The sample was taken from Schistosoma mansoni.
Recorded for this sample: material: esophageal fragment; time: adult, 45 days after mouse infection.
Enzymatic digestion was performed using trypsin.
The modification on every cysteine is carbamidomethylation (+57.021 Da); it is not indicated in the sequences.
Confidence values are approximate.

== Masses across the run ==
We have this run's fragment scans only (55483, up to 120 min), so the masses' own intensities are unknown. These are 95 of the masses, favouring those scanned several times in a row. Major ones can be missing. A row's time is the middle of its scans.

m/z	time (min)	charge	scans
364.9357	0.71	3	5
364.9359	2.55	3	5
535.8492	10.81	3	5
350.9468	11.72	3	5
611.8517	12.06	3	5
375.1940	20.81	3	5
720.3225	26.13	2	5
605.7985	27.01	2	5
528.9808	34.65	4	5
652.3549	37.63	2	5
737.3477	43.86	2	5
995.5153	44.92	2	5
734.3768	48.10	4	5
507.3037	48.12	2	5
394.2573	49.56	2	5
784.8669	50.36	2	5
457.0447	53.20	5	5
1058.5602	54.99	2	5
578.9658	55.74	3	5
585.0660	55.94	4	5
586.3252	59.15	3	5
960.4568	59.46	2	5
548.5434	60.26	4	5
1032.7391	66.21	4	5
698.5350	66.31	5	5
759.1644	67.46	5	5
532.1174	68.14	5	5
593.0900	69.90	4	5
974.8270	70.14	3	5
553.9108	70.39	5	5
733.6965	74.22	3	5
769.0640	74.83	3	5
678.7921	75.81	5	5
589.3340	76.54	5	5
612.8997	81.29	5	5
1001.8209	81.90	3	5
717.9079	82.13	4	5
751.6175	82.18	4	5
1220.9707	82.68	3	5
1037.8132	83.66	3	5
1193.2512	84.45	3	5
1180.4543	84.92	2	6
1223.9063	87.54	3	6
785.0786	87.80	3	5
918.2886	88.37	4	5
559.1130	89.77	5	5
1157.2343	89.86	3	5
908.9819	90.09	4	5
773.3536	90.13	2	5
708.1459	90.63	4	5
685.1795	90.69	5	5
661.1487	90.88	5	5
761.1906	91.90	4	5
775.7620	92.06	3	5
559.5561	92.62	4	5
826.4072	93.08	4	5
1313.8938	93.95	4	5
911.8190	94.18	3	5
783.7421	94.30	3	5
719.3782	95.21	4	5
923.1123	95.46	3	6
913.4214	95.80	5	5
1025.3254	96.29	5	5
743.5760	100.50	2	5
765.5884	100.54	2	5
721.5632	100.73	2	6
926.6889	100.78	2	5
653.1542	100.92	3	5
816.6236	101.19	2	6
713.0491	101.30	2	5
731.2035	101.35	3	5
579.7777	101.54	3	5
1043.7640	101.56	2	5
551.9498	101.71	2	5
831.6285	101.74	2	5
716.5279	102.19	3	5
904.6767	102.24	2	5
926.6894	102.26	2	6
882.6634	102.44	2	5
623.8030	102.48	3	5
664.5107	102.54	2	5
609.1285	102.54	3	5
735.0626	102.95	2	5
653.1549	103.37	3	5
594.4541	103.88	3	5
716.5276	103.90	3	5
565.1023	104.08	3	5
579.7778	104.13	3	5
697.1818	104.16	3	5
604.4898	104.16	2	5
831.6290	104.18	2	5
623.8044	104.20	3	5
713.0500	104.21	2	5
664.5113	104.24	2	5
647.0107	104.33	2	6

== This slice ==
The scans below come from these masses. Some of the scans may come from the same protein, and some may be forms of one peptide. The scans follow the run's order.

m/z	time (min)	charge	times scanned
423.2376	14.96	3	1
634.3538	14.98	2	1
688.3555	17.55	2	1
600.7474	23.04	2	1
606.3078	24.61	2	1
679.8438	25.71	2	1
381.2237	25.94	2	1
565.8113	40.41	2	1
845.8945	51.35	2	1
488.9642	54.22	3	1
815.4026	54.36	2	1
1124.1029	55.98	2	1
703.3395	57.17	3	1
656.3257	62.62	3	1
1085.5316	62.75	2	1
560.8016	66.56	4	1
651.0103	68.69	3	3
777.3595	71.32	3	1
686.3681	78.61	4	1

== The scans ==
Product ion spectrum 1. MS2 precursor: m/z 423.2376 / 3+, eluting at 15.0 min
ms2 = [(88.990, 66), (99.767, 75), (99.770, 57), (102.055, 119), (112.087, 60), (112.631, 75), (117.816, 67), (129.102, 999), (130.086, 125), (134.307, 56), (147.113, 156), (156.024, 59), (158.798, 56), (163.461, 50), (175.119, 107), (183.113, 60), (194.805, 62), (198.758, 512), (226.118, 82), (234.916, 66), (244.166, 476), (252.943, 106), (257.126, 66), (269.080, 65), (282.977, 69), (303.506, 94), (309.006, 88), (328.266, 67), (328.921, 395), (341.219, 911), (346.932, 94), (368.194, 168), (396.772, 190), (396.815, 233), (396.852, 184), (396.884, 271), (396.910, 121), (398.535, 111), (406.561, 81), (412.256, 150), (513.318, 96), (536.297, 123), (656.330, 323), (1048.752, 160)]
Fragment matches: y1 = 147.113 | y2 = 244.166 | y3 = 341.219 | y4 = 412.256 | y6 = 656.330 | b5 = 513.318 | y1-H2O = 129.102 | y1-NH3 = 130.086 | b2-NH3 = 183.113 | b4-NH3 = 368.194 | int AAN = 257.126 | imm(E) = 102.055
Putative IDs:
* KAANKVDEAPPK - 0.99

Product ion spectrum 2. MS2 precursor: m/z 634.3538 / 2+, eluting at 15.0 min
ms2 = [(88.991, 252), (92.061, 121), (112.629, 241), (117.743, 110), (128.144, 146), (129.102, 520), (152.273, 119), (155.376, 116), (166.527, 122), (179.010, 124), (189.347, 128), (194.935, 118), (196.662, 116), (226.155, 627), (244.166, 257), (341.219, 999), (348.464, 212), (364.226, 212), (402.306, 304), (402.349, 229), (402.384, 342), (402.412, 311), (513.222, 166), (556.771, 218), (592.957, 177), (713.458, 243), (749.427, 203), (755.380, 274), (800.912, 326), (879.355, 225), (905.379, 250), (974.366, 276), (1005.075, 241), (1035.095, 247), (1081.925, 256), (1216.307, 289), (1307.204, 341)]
Fragment matches: y2 = 244.166 | y3 = 341.219 | y7 = 755.380 | y1-H2O = 129.102 | y2-H2O = 226.155
Putative IDs:
* KAANKVDEAPPK - 0.90

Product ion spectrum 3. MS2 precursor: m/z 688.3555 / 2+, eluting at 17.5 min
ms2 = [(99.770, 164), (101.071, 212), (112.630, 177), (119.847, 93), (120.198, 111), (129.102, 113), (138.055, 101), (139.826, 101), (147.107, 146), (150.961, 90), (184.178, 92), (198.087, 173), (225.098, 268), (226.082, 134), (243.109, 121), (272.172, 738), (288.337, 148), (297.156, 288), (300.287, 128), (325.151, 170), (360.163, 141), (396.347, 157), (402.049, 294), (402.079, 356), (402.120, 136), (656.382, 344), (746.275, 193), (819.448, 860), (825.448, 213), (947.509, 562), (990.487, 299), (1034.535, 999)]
Fragment matches: y2 = 272.172 | y5 = 656.382 | y6 = 819.448 | y7 = 947.509 | y8 = 1034.535 | b2 = 243.109 | b2-H2O = 225.098 | b2-NH3 = 226.082 | b3-NH3 = 325.151 | a1 = 101.071
Putative IDs:
* QNVSQYQQKPR - 0.99

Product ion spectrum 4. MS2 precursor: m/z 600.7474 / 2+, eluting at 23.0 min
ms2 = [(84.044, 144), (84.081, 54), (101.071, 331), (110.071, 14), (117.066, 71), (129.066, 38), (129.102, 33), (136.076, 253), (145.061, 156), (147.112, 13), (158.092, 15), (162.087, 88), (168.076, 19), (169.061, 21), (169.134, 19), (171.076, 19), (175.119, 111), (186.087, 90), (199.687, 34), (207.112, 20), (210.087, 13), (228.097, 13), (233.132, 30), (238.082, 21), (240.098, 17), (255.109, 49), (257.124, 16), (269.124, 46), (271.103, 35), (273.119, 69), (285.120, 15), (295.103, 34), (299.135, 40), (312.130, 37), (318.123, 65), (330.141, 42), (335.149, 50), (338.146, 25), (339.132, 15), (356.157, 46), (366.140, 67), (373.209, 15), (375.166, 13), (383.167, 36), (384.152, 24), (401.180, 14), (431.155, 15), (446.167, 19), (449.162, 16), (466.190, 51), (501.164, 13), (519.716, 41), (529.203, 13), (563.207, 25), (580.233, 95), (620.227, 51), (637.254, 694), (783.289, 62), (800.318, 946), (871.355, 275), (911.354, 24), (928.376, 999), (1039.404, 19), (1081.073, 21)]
Fragment matches: y1 = 175.119 | y2 = 335.149 | y3 = 466.190 | y4 = 580.233 | y5 = 637.254 | y6 = 800.318 | y7 = 871.355 | y8 = 928.376 | b2 = 145.061 | b3 = 273.119 | b4 = 330.141 | b5 = 401.180 | y1-NH3 = 158.092 | y2-NH3 = 318.123 | y3-NH3 = 449.162 | y4-NH3 = 563.207 | y5-NH3 = 620.227 | y6-NH3 = 783.289 | y8-NH3 = 911.354 | y9-NH3 = 1039.404 | b3-H2O = 255.109 | b4-H2O = 312.130 | b5-H2O = 383.167 | b5-NH3 = 384.152 | a2 = 117.066 | int GA = 129.066 | int GQ = 186.087 | int QGA = 257.124 | imm(Q-NH3) = 84.044 | imm(Q) = 101.071 | imm(Y) = 136.076
Putative IDs:
* SGQGAYGNMCR - 0.99

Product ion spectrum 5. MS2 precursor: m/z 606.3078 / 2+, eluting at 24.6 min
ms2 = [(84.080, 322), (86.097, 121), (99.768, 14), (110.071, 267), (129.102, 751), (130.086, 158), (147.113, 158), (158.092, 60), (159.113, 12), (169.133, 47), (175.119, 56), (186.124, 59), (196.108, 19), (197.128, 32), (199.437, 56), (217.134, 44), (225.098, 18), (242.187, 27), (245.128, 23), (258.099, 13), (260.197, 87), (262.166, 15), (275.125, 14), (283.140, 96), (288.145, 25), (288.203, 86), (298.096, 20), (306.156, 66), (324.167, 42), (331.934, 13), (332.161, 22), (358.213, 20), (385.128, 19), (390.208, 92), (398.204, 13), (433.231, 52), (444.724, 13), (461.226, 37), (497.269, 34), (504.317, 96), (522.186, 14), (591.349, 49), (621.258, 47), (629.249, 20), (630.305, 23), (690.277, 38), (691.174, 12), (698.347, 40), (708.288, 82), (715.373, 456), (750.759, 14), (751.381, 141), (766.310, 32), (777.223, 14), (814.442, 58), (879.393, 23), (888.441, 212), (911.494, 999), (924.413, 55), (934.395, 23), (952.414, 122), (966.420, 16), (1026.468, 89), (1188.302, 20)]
Fragment matches: y1 = 147.113 | y2 = 260.197 | y4 = 504.317 | y5 = 591.349 | y6 = 751.381 | y7 = 888.441 | y7(2+) = 444.724 | b3 = 324.167 | b4 = 461.226 | b5 = 621.258 | b6 = 708.288 | b8 = 952.414 | y1-H2O = 129.102 | y1-NH3 = 130.086 | y2-H2O = 242.187 | b3-H2O = 306.156 | b6-H2O = 690.277 | b8-H2O = 934.395 | a2 = 159.113 | a4 = 433.231 | a8 = 924.413 | int SPF = 332.161 | int PFL = 358.213 | int HCS = 385.128 | int SHHC = 522.186 | imm(K-NH3) = 84.080 | imm(L/I) = 86.097 | imm(H) = 110.071
Putative IDs:
* VSHHCSPFLK - 0.90
Likely also present: DGKPVPLDTNR, 2+, precursor 606.32. Ions: y1 = 175.119 | y3 = 390.208 | b4 = 398.204 | b5 = 497.269 | y6 = 715.373 | y7 = 814.442 | y8 = 911.494

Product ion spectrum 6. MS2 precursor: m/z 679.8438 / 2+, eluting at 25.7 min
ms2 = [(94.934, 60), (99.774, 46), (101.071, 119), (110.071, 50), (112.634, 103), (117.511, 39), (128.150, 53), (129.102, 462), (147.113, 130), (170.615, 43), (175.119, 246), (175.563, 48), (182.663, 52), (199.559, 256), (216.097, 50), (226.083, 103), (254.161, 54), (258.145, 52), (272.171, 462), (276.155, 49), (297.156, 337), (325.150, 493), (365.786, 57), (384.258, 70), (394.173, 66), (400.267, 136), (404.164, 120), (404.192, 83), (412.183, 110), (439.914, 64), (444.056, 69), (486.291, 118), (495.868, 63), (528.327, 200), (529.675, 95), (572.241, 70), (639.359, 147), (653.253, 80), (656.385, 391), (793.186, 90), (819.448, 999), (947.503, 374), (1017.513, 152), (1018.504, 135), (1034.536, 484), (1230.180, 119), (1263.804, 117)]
Against scan 3, this peptide measures about 17.02 Da lighter. Shared peaks include that scan's y2, y5, y6, y7 and y8. Shifted by that mass: that scan's b2 to 226.083.
Fragment matches: y1 = 175.119 | y2 = 272.171 | y3 = 400.267 | y4 = 528.327 | y5 = 656.385 | y6 = 819.448 | y7 = 947.503 | y8 = 1034.536 | b2 = 226.083 | b3 = 325.150 | b4 = 412.183 | y2-H2O = 254.161 | y5-NH3 = 639.359 | y8-NH3 = 1017.513 | b4-H2O = 394.173 | a3 = 297.156 | int SQ = 216.097 | imm(Q) = 101.071
Putative IDs:
* [Gln->pyro-Glu]-QNVSQYQQKPR - 0.99

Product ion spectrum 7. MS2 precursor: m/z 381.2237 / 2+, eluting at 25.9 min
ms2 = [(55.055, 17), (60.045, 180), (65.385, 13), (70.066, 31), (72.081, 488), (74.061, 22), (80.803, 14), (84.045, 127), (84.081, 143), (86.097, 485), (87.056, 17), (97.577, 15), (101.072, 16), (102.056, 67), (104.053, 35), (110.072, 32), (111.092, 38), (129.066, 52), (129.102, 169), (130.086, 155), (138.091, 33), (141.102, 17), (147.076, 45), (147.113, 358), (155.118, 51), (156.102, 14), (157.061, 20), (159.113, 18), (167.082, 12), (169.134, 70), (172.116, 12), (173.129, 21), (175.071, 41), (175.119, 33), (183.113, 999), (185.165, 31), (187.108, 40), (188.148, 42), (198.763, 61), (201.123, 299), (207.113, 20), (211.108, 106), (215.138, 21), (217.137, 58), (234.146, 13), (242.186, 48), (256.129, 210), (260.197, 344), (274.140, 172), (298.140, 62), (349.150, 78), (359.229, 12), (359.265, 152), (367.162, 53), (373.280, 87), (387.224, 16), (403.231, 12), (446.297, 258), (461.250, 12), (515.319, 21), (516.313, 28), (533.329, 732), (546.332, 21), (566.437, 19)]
Fragment matches: y1 = 147.113 | y2 = 260.197 | y3 = 359.265 | y4 = 446.297 | y5 = 533.329 | y1-H2O = 129.102 | y1-NH3 = 130.086 | y2-H2O = 242.186 | y4-NH3(2+) = 215.138 | y5-H2O = 515.319 | b2-H2O = 211.108 | b3-H2O = 298.140 | a1 = 102.056 | a2 = 201.123 | int SS-CO = 147.076 | int SS-H2O = 157.061 | int VS-CO = 159.113 | int SS = 175.071 | int VS = 187.108 | int VSS-H2O = 256.129 | int VSS = 274.140 | int SSVL = 387.224 | imm(S) = 60.045 | imm(V) = 72.081 | imm(E-H2O) = 84.045 | imm(K-NH3) = 84.081 | imm(L/I) = 86.097
Putative IDs:
* EVSSVLK - 0.95

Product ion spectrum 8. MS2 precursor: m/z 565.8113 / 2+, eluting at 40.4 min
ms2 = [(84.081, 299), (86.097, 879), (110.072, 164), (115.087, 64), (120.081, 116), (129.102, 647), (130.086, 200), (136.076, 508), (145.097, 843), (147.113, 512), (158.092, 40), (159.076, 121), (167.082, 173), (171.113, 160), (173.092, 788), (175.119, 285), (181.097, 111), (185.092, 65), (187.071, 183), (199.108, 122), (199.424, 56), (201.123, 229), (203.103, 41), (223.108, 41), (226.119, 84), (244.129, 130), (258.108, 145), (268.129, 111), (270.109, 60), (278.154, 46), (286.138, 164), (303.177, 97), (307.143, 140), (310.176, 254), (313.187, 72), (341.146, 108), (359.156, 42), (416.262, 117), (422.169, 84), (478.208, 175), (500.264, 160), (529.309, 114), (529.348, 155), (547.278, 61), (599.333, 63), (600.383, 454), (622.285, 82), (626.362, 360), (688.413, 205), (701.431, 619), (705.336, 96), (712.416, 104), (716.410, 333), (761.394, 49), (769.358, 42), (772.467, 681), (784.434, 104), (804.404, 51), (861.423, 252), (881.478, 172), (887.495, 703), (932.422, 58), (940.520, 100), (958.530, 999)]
Fragment matches: y1 = 175.119 | y2 = 303.177 | y3 = 416.262 | y4 = 529.348 | y5 = 600.383 | y6 = 701.431 | y7 = 772.467 | y8 = 887.495 | y9 = 958.530 | b2 = 173.092 | b3 = 244.129 | b4 = 359.156 | y1-NH3 = 158.092 | y9-H2O = 940.520 | b3-H2O = 226.119 | b4-H2O = 341.146 | a2 = 145.097 | int AD-CO = 159.076 | int AD = 187.071 | int AAD = 258.108 | imm(L/I) = 86.097
Putative IDs:
* TAADATALLQR - 0.99

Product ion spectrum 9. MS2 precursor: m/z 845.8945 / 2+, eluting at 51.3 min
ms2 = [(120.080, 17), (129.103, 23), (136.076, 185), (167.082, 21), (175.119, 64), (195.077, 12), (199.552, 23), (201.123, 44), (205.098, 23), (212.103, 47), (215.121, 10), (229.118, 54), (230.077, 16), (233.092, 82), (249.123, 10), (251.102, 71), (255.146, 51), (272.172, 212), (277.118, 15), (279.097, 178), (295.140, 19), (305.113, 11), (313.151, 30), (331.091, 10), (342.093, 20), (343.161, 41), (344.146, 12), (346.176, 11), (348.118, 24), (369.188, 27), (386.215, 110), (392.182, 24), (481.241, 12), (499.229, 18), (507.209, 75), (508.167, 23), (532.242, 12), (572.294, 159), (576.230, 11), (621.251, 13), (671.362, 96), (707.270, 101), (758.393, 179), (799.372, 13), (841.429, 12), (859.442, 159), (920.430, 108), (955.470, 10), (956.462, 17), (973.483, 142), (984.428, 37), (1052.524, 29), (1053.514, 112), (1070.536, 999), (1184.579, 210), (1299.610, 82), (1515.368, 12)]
Fragment matches: y1 = 175.119 | y2 = 272.172 | y3 = 386.215 | y4 = 572.294 | y5 = 671.362 | y6 = 758.393 | y7 = 859.442 | y8 = 973.483 | y9 = 1070.536 | y10 = 1184.579 | y11 = 1299.610 | b2 = 279.097 | b3 = 392.182 | b4 = 507.209 | b5 = 621.251 | y2-NH3 = 255.146 | y3-NH3 = 369.188 | y7-H2O = 841.429 | y8-H2O = 955.470 | y8-NH3 = 956.462 | y9-H2O = 1052.524 | y9-NH3 = 1053.514 | a2 = 251.102 | int DL-CO = 201.123 | int NP = 212.103 | int DL = 229.118 | int DN = 230.077 | int PNT-H2O = 295.140 | int PNT = 313.151 | int LDN = 343.161 | int DLD = 344.146 | imm(Y) = 136.076
Putative IDs:
* YDLDNPNTSVWNPR - 0.99

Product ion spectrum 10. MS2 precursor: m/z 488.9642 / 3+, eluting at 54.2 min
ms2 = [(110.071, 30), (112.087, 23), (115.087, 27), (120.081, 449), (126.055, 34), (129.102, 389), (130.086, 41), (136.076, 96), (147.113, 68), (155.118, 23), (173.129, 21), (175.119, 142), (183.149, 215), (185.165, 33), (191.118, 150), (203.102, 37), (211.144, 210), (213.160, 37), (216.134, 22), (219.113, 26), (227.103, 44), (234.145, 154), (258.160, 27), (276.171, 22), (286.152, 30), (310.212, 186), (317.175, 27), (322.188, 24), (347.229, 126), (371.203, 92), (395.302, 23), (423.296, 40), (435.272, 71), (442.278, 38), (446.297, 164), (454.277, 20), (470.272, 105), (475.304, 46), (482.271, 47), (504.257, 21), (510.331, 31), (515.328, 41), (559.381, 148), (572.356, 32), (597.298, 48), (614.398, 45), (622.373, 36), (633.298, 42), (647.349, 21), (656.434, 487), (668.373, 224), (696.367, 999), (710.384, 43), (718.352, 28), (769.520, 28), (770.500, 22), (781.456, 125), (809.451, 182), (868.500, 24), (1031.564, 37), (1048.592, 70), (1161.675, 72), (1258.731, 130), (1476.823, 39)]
Fragment matches: y1 = 147.113 | y2 = 234.145 | y3 = 347.229 | y4 = 446.297 | y5 = 559.381 | y6 = 656.434 | y7 = 769.520 | b3 = 371.203 | b4 = 470.272 | b6 = 696.367 | b7 = 809.451 | y1-H2O = 129.102 | y1-NH3 = 130.086 | y2-H2O = 216.134 | a4 = 442.278 | a6 = 668.373 | a7 = 781.456 | int LP-CO = 183.149 | int LV-CO = 185.165 | int LP = 211.144 | int LV = 213.160 | int PE = 227.103 | int PLV = 310.212 | int LPLV = 423.296 | int RVPE = 482.271 | int PLVLS = 510.331 | imm(R-NH3) = 112.087
Putative IDs:
* VDRVPELPLVLSK - 0.99

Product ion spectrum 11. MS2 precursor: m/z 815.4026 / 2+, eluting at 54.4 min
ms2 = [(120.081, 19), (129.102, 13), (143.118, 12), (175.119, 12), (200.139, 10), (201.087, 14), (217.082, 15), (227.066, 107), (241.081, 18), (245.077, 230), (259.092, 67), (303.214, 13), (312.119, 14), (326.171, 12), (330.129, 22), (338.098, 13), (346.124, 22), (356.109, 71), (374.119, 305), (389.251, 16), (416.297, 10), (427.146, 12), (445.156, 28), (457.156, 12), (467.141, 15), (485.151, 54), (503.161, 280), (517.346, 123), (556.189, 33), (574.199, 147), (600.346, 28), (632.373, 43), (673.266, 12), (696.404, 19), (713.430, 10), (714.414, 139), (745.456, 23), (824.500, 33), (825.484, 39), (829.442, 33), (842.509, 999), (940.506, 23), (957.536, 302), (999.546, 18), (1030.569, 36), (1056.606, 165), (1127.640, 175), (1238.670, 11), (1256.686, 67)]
Fragment matches: y2 = 303.214 | y3 = 416.297 | y4 = 517.346 | y5 = 632.373 | y6 = 745.456 | y7 = 842.509 | y8 = 957.536 | y9 = 1056.606 | y10 = 1127.640 | y11 = 1256.686 | b2 = 245.077 | b3 = 374.119 | b4 = 503.161 | b5 = 574.199 | b6 = 673.266 | y1-H2O = 129.102 | y7-H2O = 824.500 | y7-NH3 = 825.484 | y8-NH3 = 940.506 | y11-H2O = 1238.670 | b2-H2O = 227.066 | b3-H2O = 356.109 | b4-H2O = 485.151 | b5-H2O = 556.189 | a2 = 217.082 | a3 = 346.124 | int EA = 201.087 | int EE-H2O = 241.081 | int EE = 259.092 | int EEA-H2O = 312.119 | int DPL = 326.171 | int EEA = 330.129 | int DEEA = 445.156 | int PLDTLR = 696.404
Putative IDs:
* [Acetyl]-SDEEAVDPLDTLRK - 0.99

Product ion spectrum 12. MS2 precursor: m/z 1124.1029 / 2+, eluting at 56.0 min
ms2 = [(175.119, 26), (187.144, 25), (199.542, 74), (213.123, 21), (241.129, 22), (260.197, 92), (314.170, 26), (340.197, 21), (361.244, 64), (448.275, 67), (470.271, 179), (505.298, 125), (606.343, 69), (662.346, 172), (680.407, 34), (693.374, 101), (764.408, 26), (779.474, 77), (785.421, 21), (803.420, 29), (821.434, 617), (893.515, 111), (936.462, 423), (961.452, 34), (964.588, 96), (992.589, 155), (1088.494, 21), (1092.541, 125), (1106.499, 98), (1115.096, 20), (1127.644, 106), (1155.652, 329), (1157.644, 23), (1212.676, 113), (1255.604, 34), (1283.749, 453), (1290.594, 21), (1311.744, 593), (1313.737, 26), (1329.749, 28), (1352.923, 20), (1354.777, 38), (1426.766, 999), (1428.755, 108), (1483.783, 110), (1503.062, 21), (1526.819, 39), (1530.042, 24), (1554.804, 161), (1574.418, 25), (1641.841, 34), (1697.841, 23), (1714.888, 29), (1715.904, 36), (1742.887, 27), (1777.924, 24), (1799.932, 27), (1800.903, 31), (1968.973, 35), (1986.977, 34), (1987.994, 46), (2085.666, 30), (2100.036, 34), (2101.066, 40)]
Fragment matches: no ion series assigned
Putative IDs: no confident match

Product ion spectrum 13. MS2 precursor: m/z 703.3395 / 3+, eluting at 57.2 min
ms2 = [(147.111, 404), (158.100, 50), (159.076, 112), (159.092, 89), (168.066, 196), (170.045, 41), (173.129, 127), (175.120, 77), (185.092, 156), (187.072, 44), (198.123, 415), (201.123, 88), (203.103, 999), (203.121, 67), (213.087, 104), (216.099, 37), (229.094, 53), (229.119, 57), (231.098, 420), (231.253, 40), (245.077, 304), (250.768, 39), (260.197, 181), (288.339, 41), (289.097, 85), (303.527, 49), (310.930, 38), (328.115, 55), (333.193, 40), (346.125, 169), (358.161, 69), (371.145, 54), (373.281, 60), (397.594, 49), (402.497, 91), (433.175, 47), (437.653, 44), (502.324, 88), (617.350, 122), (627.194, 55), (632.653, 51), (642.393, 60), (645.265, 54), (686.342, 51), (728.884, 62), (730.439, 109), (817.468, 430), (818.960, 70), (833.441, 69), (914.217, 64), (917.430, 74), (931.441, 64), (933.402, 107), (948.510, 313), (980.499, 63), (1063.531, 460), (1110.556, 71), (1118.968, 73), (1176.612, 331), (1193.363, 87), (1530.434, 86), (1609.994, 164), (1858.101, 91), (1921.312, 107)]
Fragment matches: y1 = 147.111 | y2 = 260.197 | y3 = 373.281 | y4 = 502.324 | y5 = 617.350 | y6 = 730.439 | y7 = 817.468 | y8 = 948.510 | y9 = 1063.531 | y10 = 1176.612 | b2 = 231.098 | b3 = 346.125 | b2-H2O = 213.087 | b3-H2O = 328.115 | a2 = 203.103 | int SL-CO = 173.129 | int SL = 201.123 | int TN = 216.099 | int NN = 229.094 | int LD = 229.119 | int ED = 245.077 | int LDE = 358.161
Putative IDs:
* TEDETNNKLDMSLDEIIK - 0.99

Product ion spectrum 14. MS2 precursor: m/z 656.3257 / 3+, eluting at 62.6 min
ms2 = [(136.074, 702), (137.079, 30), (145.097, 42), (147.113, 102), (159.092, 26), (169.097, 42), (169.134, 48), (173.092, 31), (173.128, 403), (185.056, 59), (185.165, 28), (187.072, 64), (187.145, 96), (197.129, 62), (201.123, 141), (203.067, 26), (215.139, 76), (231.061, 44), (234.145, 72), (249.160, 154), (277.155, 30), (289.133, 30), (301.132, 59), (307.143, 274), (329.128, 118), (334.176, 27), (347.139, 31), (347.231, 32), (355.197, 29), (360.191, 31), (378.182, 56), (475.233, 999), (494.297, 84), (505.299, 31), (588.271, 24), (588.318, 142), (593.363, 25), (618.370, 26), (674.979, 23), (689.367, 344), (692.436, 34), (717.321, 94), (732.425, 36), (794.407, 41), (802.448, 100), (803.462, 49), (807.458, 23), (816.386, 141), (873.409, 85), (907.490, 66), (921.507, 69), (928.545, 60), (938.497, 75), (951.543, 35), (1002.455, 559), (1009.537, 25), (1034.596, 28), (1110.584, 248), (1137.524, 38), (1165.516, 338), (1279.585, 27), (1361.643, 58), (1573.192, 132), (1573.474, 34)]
Fragment matches: y1 = 147.113 | y2 = 307.143 | y3 = 378.182 | y4 = 475.233 | y5 = 588.318 | y6 = 689.367 | y7 = 802.448 | b6 = 717.321 | b7 = 816.386 | b8 = 873.409 | b9 = 1002.455 | b10 = 1165.516 | y2-H2O = 289.133 | b2-NH3 = 169.097 | b12-H2O = 1361.643 | a10 = 1137.524 | int GE = 187.072 | int LT-CO = 187.145 | int LT-H2O = 197.129 | int LT = 215.139 | int YL-CO = 249.160 | int YL = 277.155 | int PAC = 329.128 | imm(Y) = 136.074 | imm(W) = 159.092 | imm(Y) iso1 = 137.079
Putative IDs:
* KGWTDEVGEYLTLPACK - 0.99
Likely also present: TVTAMDVVYALK, 2+, precursor 655.86. Ions: b2 = 201.123 | y4 = 494.297 | y5 = 593.363 | y6 = 692.436 | y7 = 807.458 | y8 = 938.497 | y9 = 1009.537 | y10 = 1110.584

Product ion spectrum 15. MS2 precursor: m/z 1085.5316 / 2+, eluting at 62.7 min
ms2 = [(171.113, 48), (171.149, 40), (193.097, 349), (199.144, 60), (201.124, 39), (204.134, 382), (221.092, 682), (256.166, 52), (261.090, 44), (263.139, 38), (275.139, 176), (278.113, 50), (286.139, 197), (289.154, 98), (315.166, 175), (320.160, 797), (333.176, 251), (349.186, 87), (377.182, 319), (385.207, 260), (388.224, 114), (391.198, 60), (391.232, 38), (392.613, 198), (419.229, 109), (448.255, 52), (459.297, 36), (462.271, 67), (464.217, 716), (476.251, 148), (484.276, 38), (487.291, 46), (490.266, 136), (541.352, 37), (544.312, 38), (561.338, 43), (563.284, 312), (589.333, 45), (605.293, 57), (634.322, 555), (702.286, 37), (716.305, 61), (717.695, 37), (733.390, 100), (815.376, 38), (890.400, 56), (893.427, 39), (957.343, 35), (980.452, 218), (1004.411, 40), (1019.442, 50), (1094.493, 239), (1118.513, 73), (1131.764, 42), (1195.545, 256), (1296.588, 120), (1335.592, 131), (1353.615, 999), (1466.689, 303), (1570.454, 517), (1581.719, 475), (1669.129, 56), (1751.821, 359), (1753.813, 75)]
Fragment matches: y3 = 333.176 | b2 = 221.092 | b3 = 278.113 | b4 = 377.182 | b5 = 476.251 | y3-H2O = 315.166 | a2 = 193.097 | a4 = 349.186 | a5 = 448.255 | int GVV = 256.166 | int VAD = 286.139
Putative IDs:
* YGGVVVQNPSESTFCIVADK - 0.90

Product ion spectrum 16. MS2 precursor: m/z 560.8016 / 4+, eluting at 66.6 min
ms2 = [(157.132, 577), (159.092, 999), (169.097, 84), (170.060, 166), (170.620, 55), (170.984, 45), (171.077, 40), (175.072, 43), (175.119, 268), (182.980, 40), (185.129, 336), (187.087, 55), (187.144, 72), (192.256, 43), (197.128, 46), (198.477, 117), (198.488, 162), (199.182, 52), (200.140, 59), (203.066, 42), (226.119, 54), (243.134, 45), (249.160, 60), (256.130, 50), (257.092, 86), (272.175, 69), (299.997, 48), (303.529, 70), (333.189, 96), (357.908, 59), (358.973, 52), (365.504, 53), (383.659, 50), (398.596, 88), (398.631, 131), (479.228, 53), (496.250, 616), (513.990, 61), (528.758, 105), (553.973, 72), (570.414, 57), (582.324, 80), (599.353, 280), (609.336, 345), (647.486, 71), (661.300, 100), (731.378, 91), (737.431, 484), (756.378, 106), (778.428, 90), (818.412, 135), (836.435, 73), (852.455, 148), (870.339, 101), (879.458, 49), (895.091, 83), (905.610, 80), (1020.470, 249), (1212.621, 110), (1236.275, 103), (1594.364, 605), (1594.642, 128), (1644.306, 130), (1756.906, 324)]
Fragment matches: y1 = 175.119 | y3 = 333.189 | y4 = 496.250 | y5 = 609.336 | y6 = 737.431 | y7 = 852.455 | y15 = 1756.906 | b2 = 185.129 | b15(3+) = 582.324 | y4-NH3 = 479.228 | a2 = 157.132 | int SD-CO = 175.072 | int SD = 203.066 | imm(W) = 159.092
Putative IDs:
* LAIWSDSAFRQLDKLYGTR - 0.90

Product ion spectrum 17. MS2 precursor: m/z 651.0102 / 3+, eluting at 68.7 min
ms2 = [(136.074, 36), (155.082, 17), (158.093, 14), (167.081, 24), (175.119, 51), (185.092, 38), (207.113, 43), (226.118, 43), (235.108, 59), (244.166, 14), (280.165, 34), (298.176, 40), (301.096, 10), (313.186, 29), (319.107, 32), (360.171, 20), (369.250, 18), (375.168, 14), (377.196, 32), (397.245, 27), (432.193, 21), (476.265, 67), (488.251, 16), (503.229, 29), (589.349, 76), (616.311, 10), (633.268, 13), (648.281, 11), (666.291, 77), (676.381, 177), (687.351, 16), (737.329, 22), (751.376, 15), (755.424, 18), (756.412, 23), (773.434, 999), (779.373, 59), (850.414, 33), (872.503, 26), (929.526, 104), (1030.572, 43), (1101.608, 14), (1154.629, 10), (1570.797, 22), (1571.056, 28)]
Fragment matches: y1 = 175.119 | y3 = 377.196 | y4 = 476.265 | y5 = 589.349 | y6 = 676.381 | y7 = 773.434 | y8 = 872.503 | y9 = 929.526 | y10 = 1030.572 | y11 = 1101.608 | b2 = 235.108 | b6 = 666.291 | b7 = 779.373 | b8 = 850.414 | y1-NH3 = 158.093 | y3-NH3 = 360.171 | y7-H2O = 755.424 | y7-NH3 = 756.412 | y12-H2O = 1154.629 | b6-H2O = 648.281 | a2 = 207.113 | a7 = 751.376 | int PS-H2O = 167.081 | int PS = 185.092 | int PSL-H2O = 280.165 | int PSL = 298.176 | int CSA-H2O = 301.096 | int CSA = 319.107 | int VPSL = 397.245 | int AICS = 432.193 | imm(Y) = 136.074
Putative IDs:
* YAICSAIAATGVPSLVMAR - 0.99

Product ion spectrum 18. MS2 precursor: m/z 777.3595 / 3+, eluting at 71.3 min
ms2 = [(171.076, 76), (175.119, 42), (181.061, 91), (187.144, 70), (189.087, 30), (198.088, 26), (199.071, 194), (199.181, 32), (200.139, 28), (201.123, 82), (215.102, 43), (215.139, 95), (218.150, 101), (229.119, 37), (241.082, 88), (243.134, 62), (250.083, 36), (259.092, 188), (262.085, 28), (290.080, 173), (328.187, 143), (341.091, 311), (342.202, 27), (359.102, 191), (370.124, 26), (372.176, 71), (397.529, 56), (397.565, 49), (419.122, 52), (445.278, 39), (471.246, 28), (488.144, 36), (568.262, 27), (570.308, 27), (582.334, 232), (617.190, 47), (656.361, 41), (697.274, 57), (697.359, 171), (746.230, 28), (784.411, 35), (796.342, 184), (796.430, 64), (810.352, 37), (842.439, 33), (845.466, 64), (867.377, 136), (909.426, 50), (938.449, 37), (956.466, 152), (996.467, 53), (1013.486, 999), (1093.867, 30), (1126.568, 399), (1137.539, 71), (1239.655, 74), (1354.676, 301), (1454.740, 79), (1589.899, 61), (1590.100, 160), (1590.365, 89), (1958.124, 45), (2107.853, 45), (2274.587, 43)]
Fragment matches: y2 = 218.150 | y4 = 445.278 | y5 = 582.334 | y6 = 697.359 | y7 = 796.430 | y8 = 956.466 | y9 = 1013.486 | y10 = 1126.568 | y11 = 1239.655 | y12 = 1354.676 | y2-H2O = 200.139 | y2-NH3 = 201.123 | y8-H2O = 938.449 | y9-NH3 = 996.467 | b2-H2O = 199.071 | b3-H2O = 359.102 | b4-H2O = 488.144 | b5-H2O = 617.190 | b6-H2O = 746.230 | a2 = 189.087 | int VD = 215.102 | int EL-CO = 215.139 | int DL = 229.119 | int EE-H2O = 241.082 | int EL = 243.134 | int EE = 259.092 | int CE-CO = 262.085 | int CE = 290.080 | int LVD = 328.187 | int ELV = 342.202 | int EEL = 372.176 | int CEE = 419.122 | int EELV = 471.246
Putative IDs:
* ESCEEELVDLLGCVDHQVAK - 0.99

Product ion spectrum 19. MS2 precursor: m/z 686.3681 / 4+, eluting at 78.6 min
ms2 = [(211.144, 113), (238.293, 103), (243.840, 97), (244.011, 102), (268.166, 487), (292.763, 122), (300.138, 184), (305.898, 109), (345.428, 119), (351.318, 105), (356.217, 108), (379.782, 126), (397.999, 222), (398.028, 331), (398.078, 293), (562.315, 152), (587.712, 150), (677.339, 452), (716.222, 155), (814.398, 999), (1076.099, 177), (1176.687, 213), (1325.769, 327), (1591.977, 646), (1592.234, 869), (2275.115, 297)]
Fragment matches: y4 = 562.315 | y5 = 677.339 | y6 = 814.398 | b3 = 300.138 | int PAV = 268.166
Putative IDs:
* MPAVFTTPLRLDLLNFVHDQMRK - 0.60
* something else - 0.40

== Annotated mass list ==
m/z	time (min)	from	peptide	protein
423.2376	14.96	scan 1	KAANKVDEAPPK	Putative 60s ribosomal protein L4 (G4VJ35)
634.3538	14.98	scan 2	KAANKVDEAPPK	Putative 60s ribosomal protein L4 (G4VJ35)
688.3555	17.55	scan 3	QNVSQYQQKPR	Putative sperm nuclear basic protein PL-I isoform PLIb (A0A3Q0KTJ0)
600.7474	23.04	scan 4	SGQGAYGNMCR	Putative 60s ribosomal protein L4 (G4VJ35)
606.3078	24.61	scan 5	VSHHCSPFLK	UCR_hinge domain-containing protein (G4VT15)
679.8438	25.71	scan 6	[Gln->pyro-Glu]-QNVSQYQQKPR	Putative sperm nuclear basic protein PL-I isoform PLIb (A0A3Q0KTJ0)
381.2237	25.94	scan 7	EVSSVLK	Putative 60s ribosomal protein L4 (G4VJ35)
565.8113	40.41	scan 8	TAADATALLQR	Putative sperm nuclear basic protein PL-I isoform PLIb (A0A3Q0KTJ0)
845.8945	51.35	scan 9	YDLDNPNTSVWNPR	Putative sperm nuclear basic protein PL-I isoform PLIb (A0A3Q0KTJ0)
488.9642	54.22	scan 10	VDRVPELPLVLSK	Putative 60s ribosomal protein L4 (G4VJ35)
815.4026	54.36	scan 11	[Acetyl]-SDEEAVDPLDTLRK	UCR_hinge domain-containing protein (G4VT15)
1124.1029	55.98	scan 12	not assigned	-
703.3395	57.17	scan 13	TEDETNNKLDMSLDEIIK	Putative sperm nuclear basic protein PL-I isoform PLIb (A0A3Q0KTJ0)
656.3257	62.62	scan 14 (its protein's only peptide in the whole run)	KGWTDEVGEYLTLPACK	acid phosphatase (G4VLJ3) (rests on one peptide)
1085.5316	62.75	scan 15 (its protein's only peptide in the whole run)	YGGVVVQNPSESTFCIVADK	DNA ligase (A0A3Q0KPH9) (rests on one peptide)
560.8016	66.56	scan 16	LAIWSDSAFRQLDKLYGTR	Putative 60s ribosomal protein L4 (G4VJ35)
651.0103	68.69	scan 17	YAICSAIAATGVPSLVMAR	Putative 60s ribosomal protein L4 (G4VJ35)
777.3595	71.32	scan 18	ESCEEELVDLLGCVDHQVAK	UCR_hinge domain-containing protein (G4VT15)
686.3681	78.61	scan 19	MPAVFTTPLRLDLLNFVHDQMRK (uncertain)	Putative 60s ribosomal protein L4 (G4VJ35), if the peptide is right

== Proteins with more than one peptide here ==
- Scans 1, 2, 4, 7, 10, 16 and 17: 6 peptides of Putative 60s ribosomal protein L4 (G4VJ35). These scans cover residues 87-97, 122-140, 144-156, 249-267, 297-303 and 356-367 of its 375 residues. Scan 19 may belong here too.
- Scans 3, 6, 8, 9 and 13: 4 peptides of Putative sperm nuclear basic protein PL-I isoform PLIb (A0A3Q0KTJ0). These scans cover residues 3-20, 43-53, 122-132 and 291-304 of its 322 residues.
- Scans 5, 11 and 18: 3 peptides of UCR_hinge domain-containing protein (G4VT15). These scans cover residues 2-15, 19-28 and 42-61 of its 68 residues.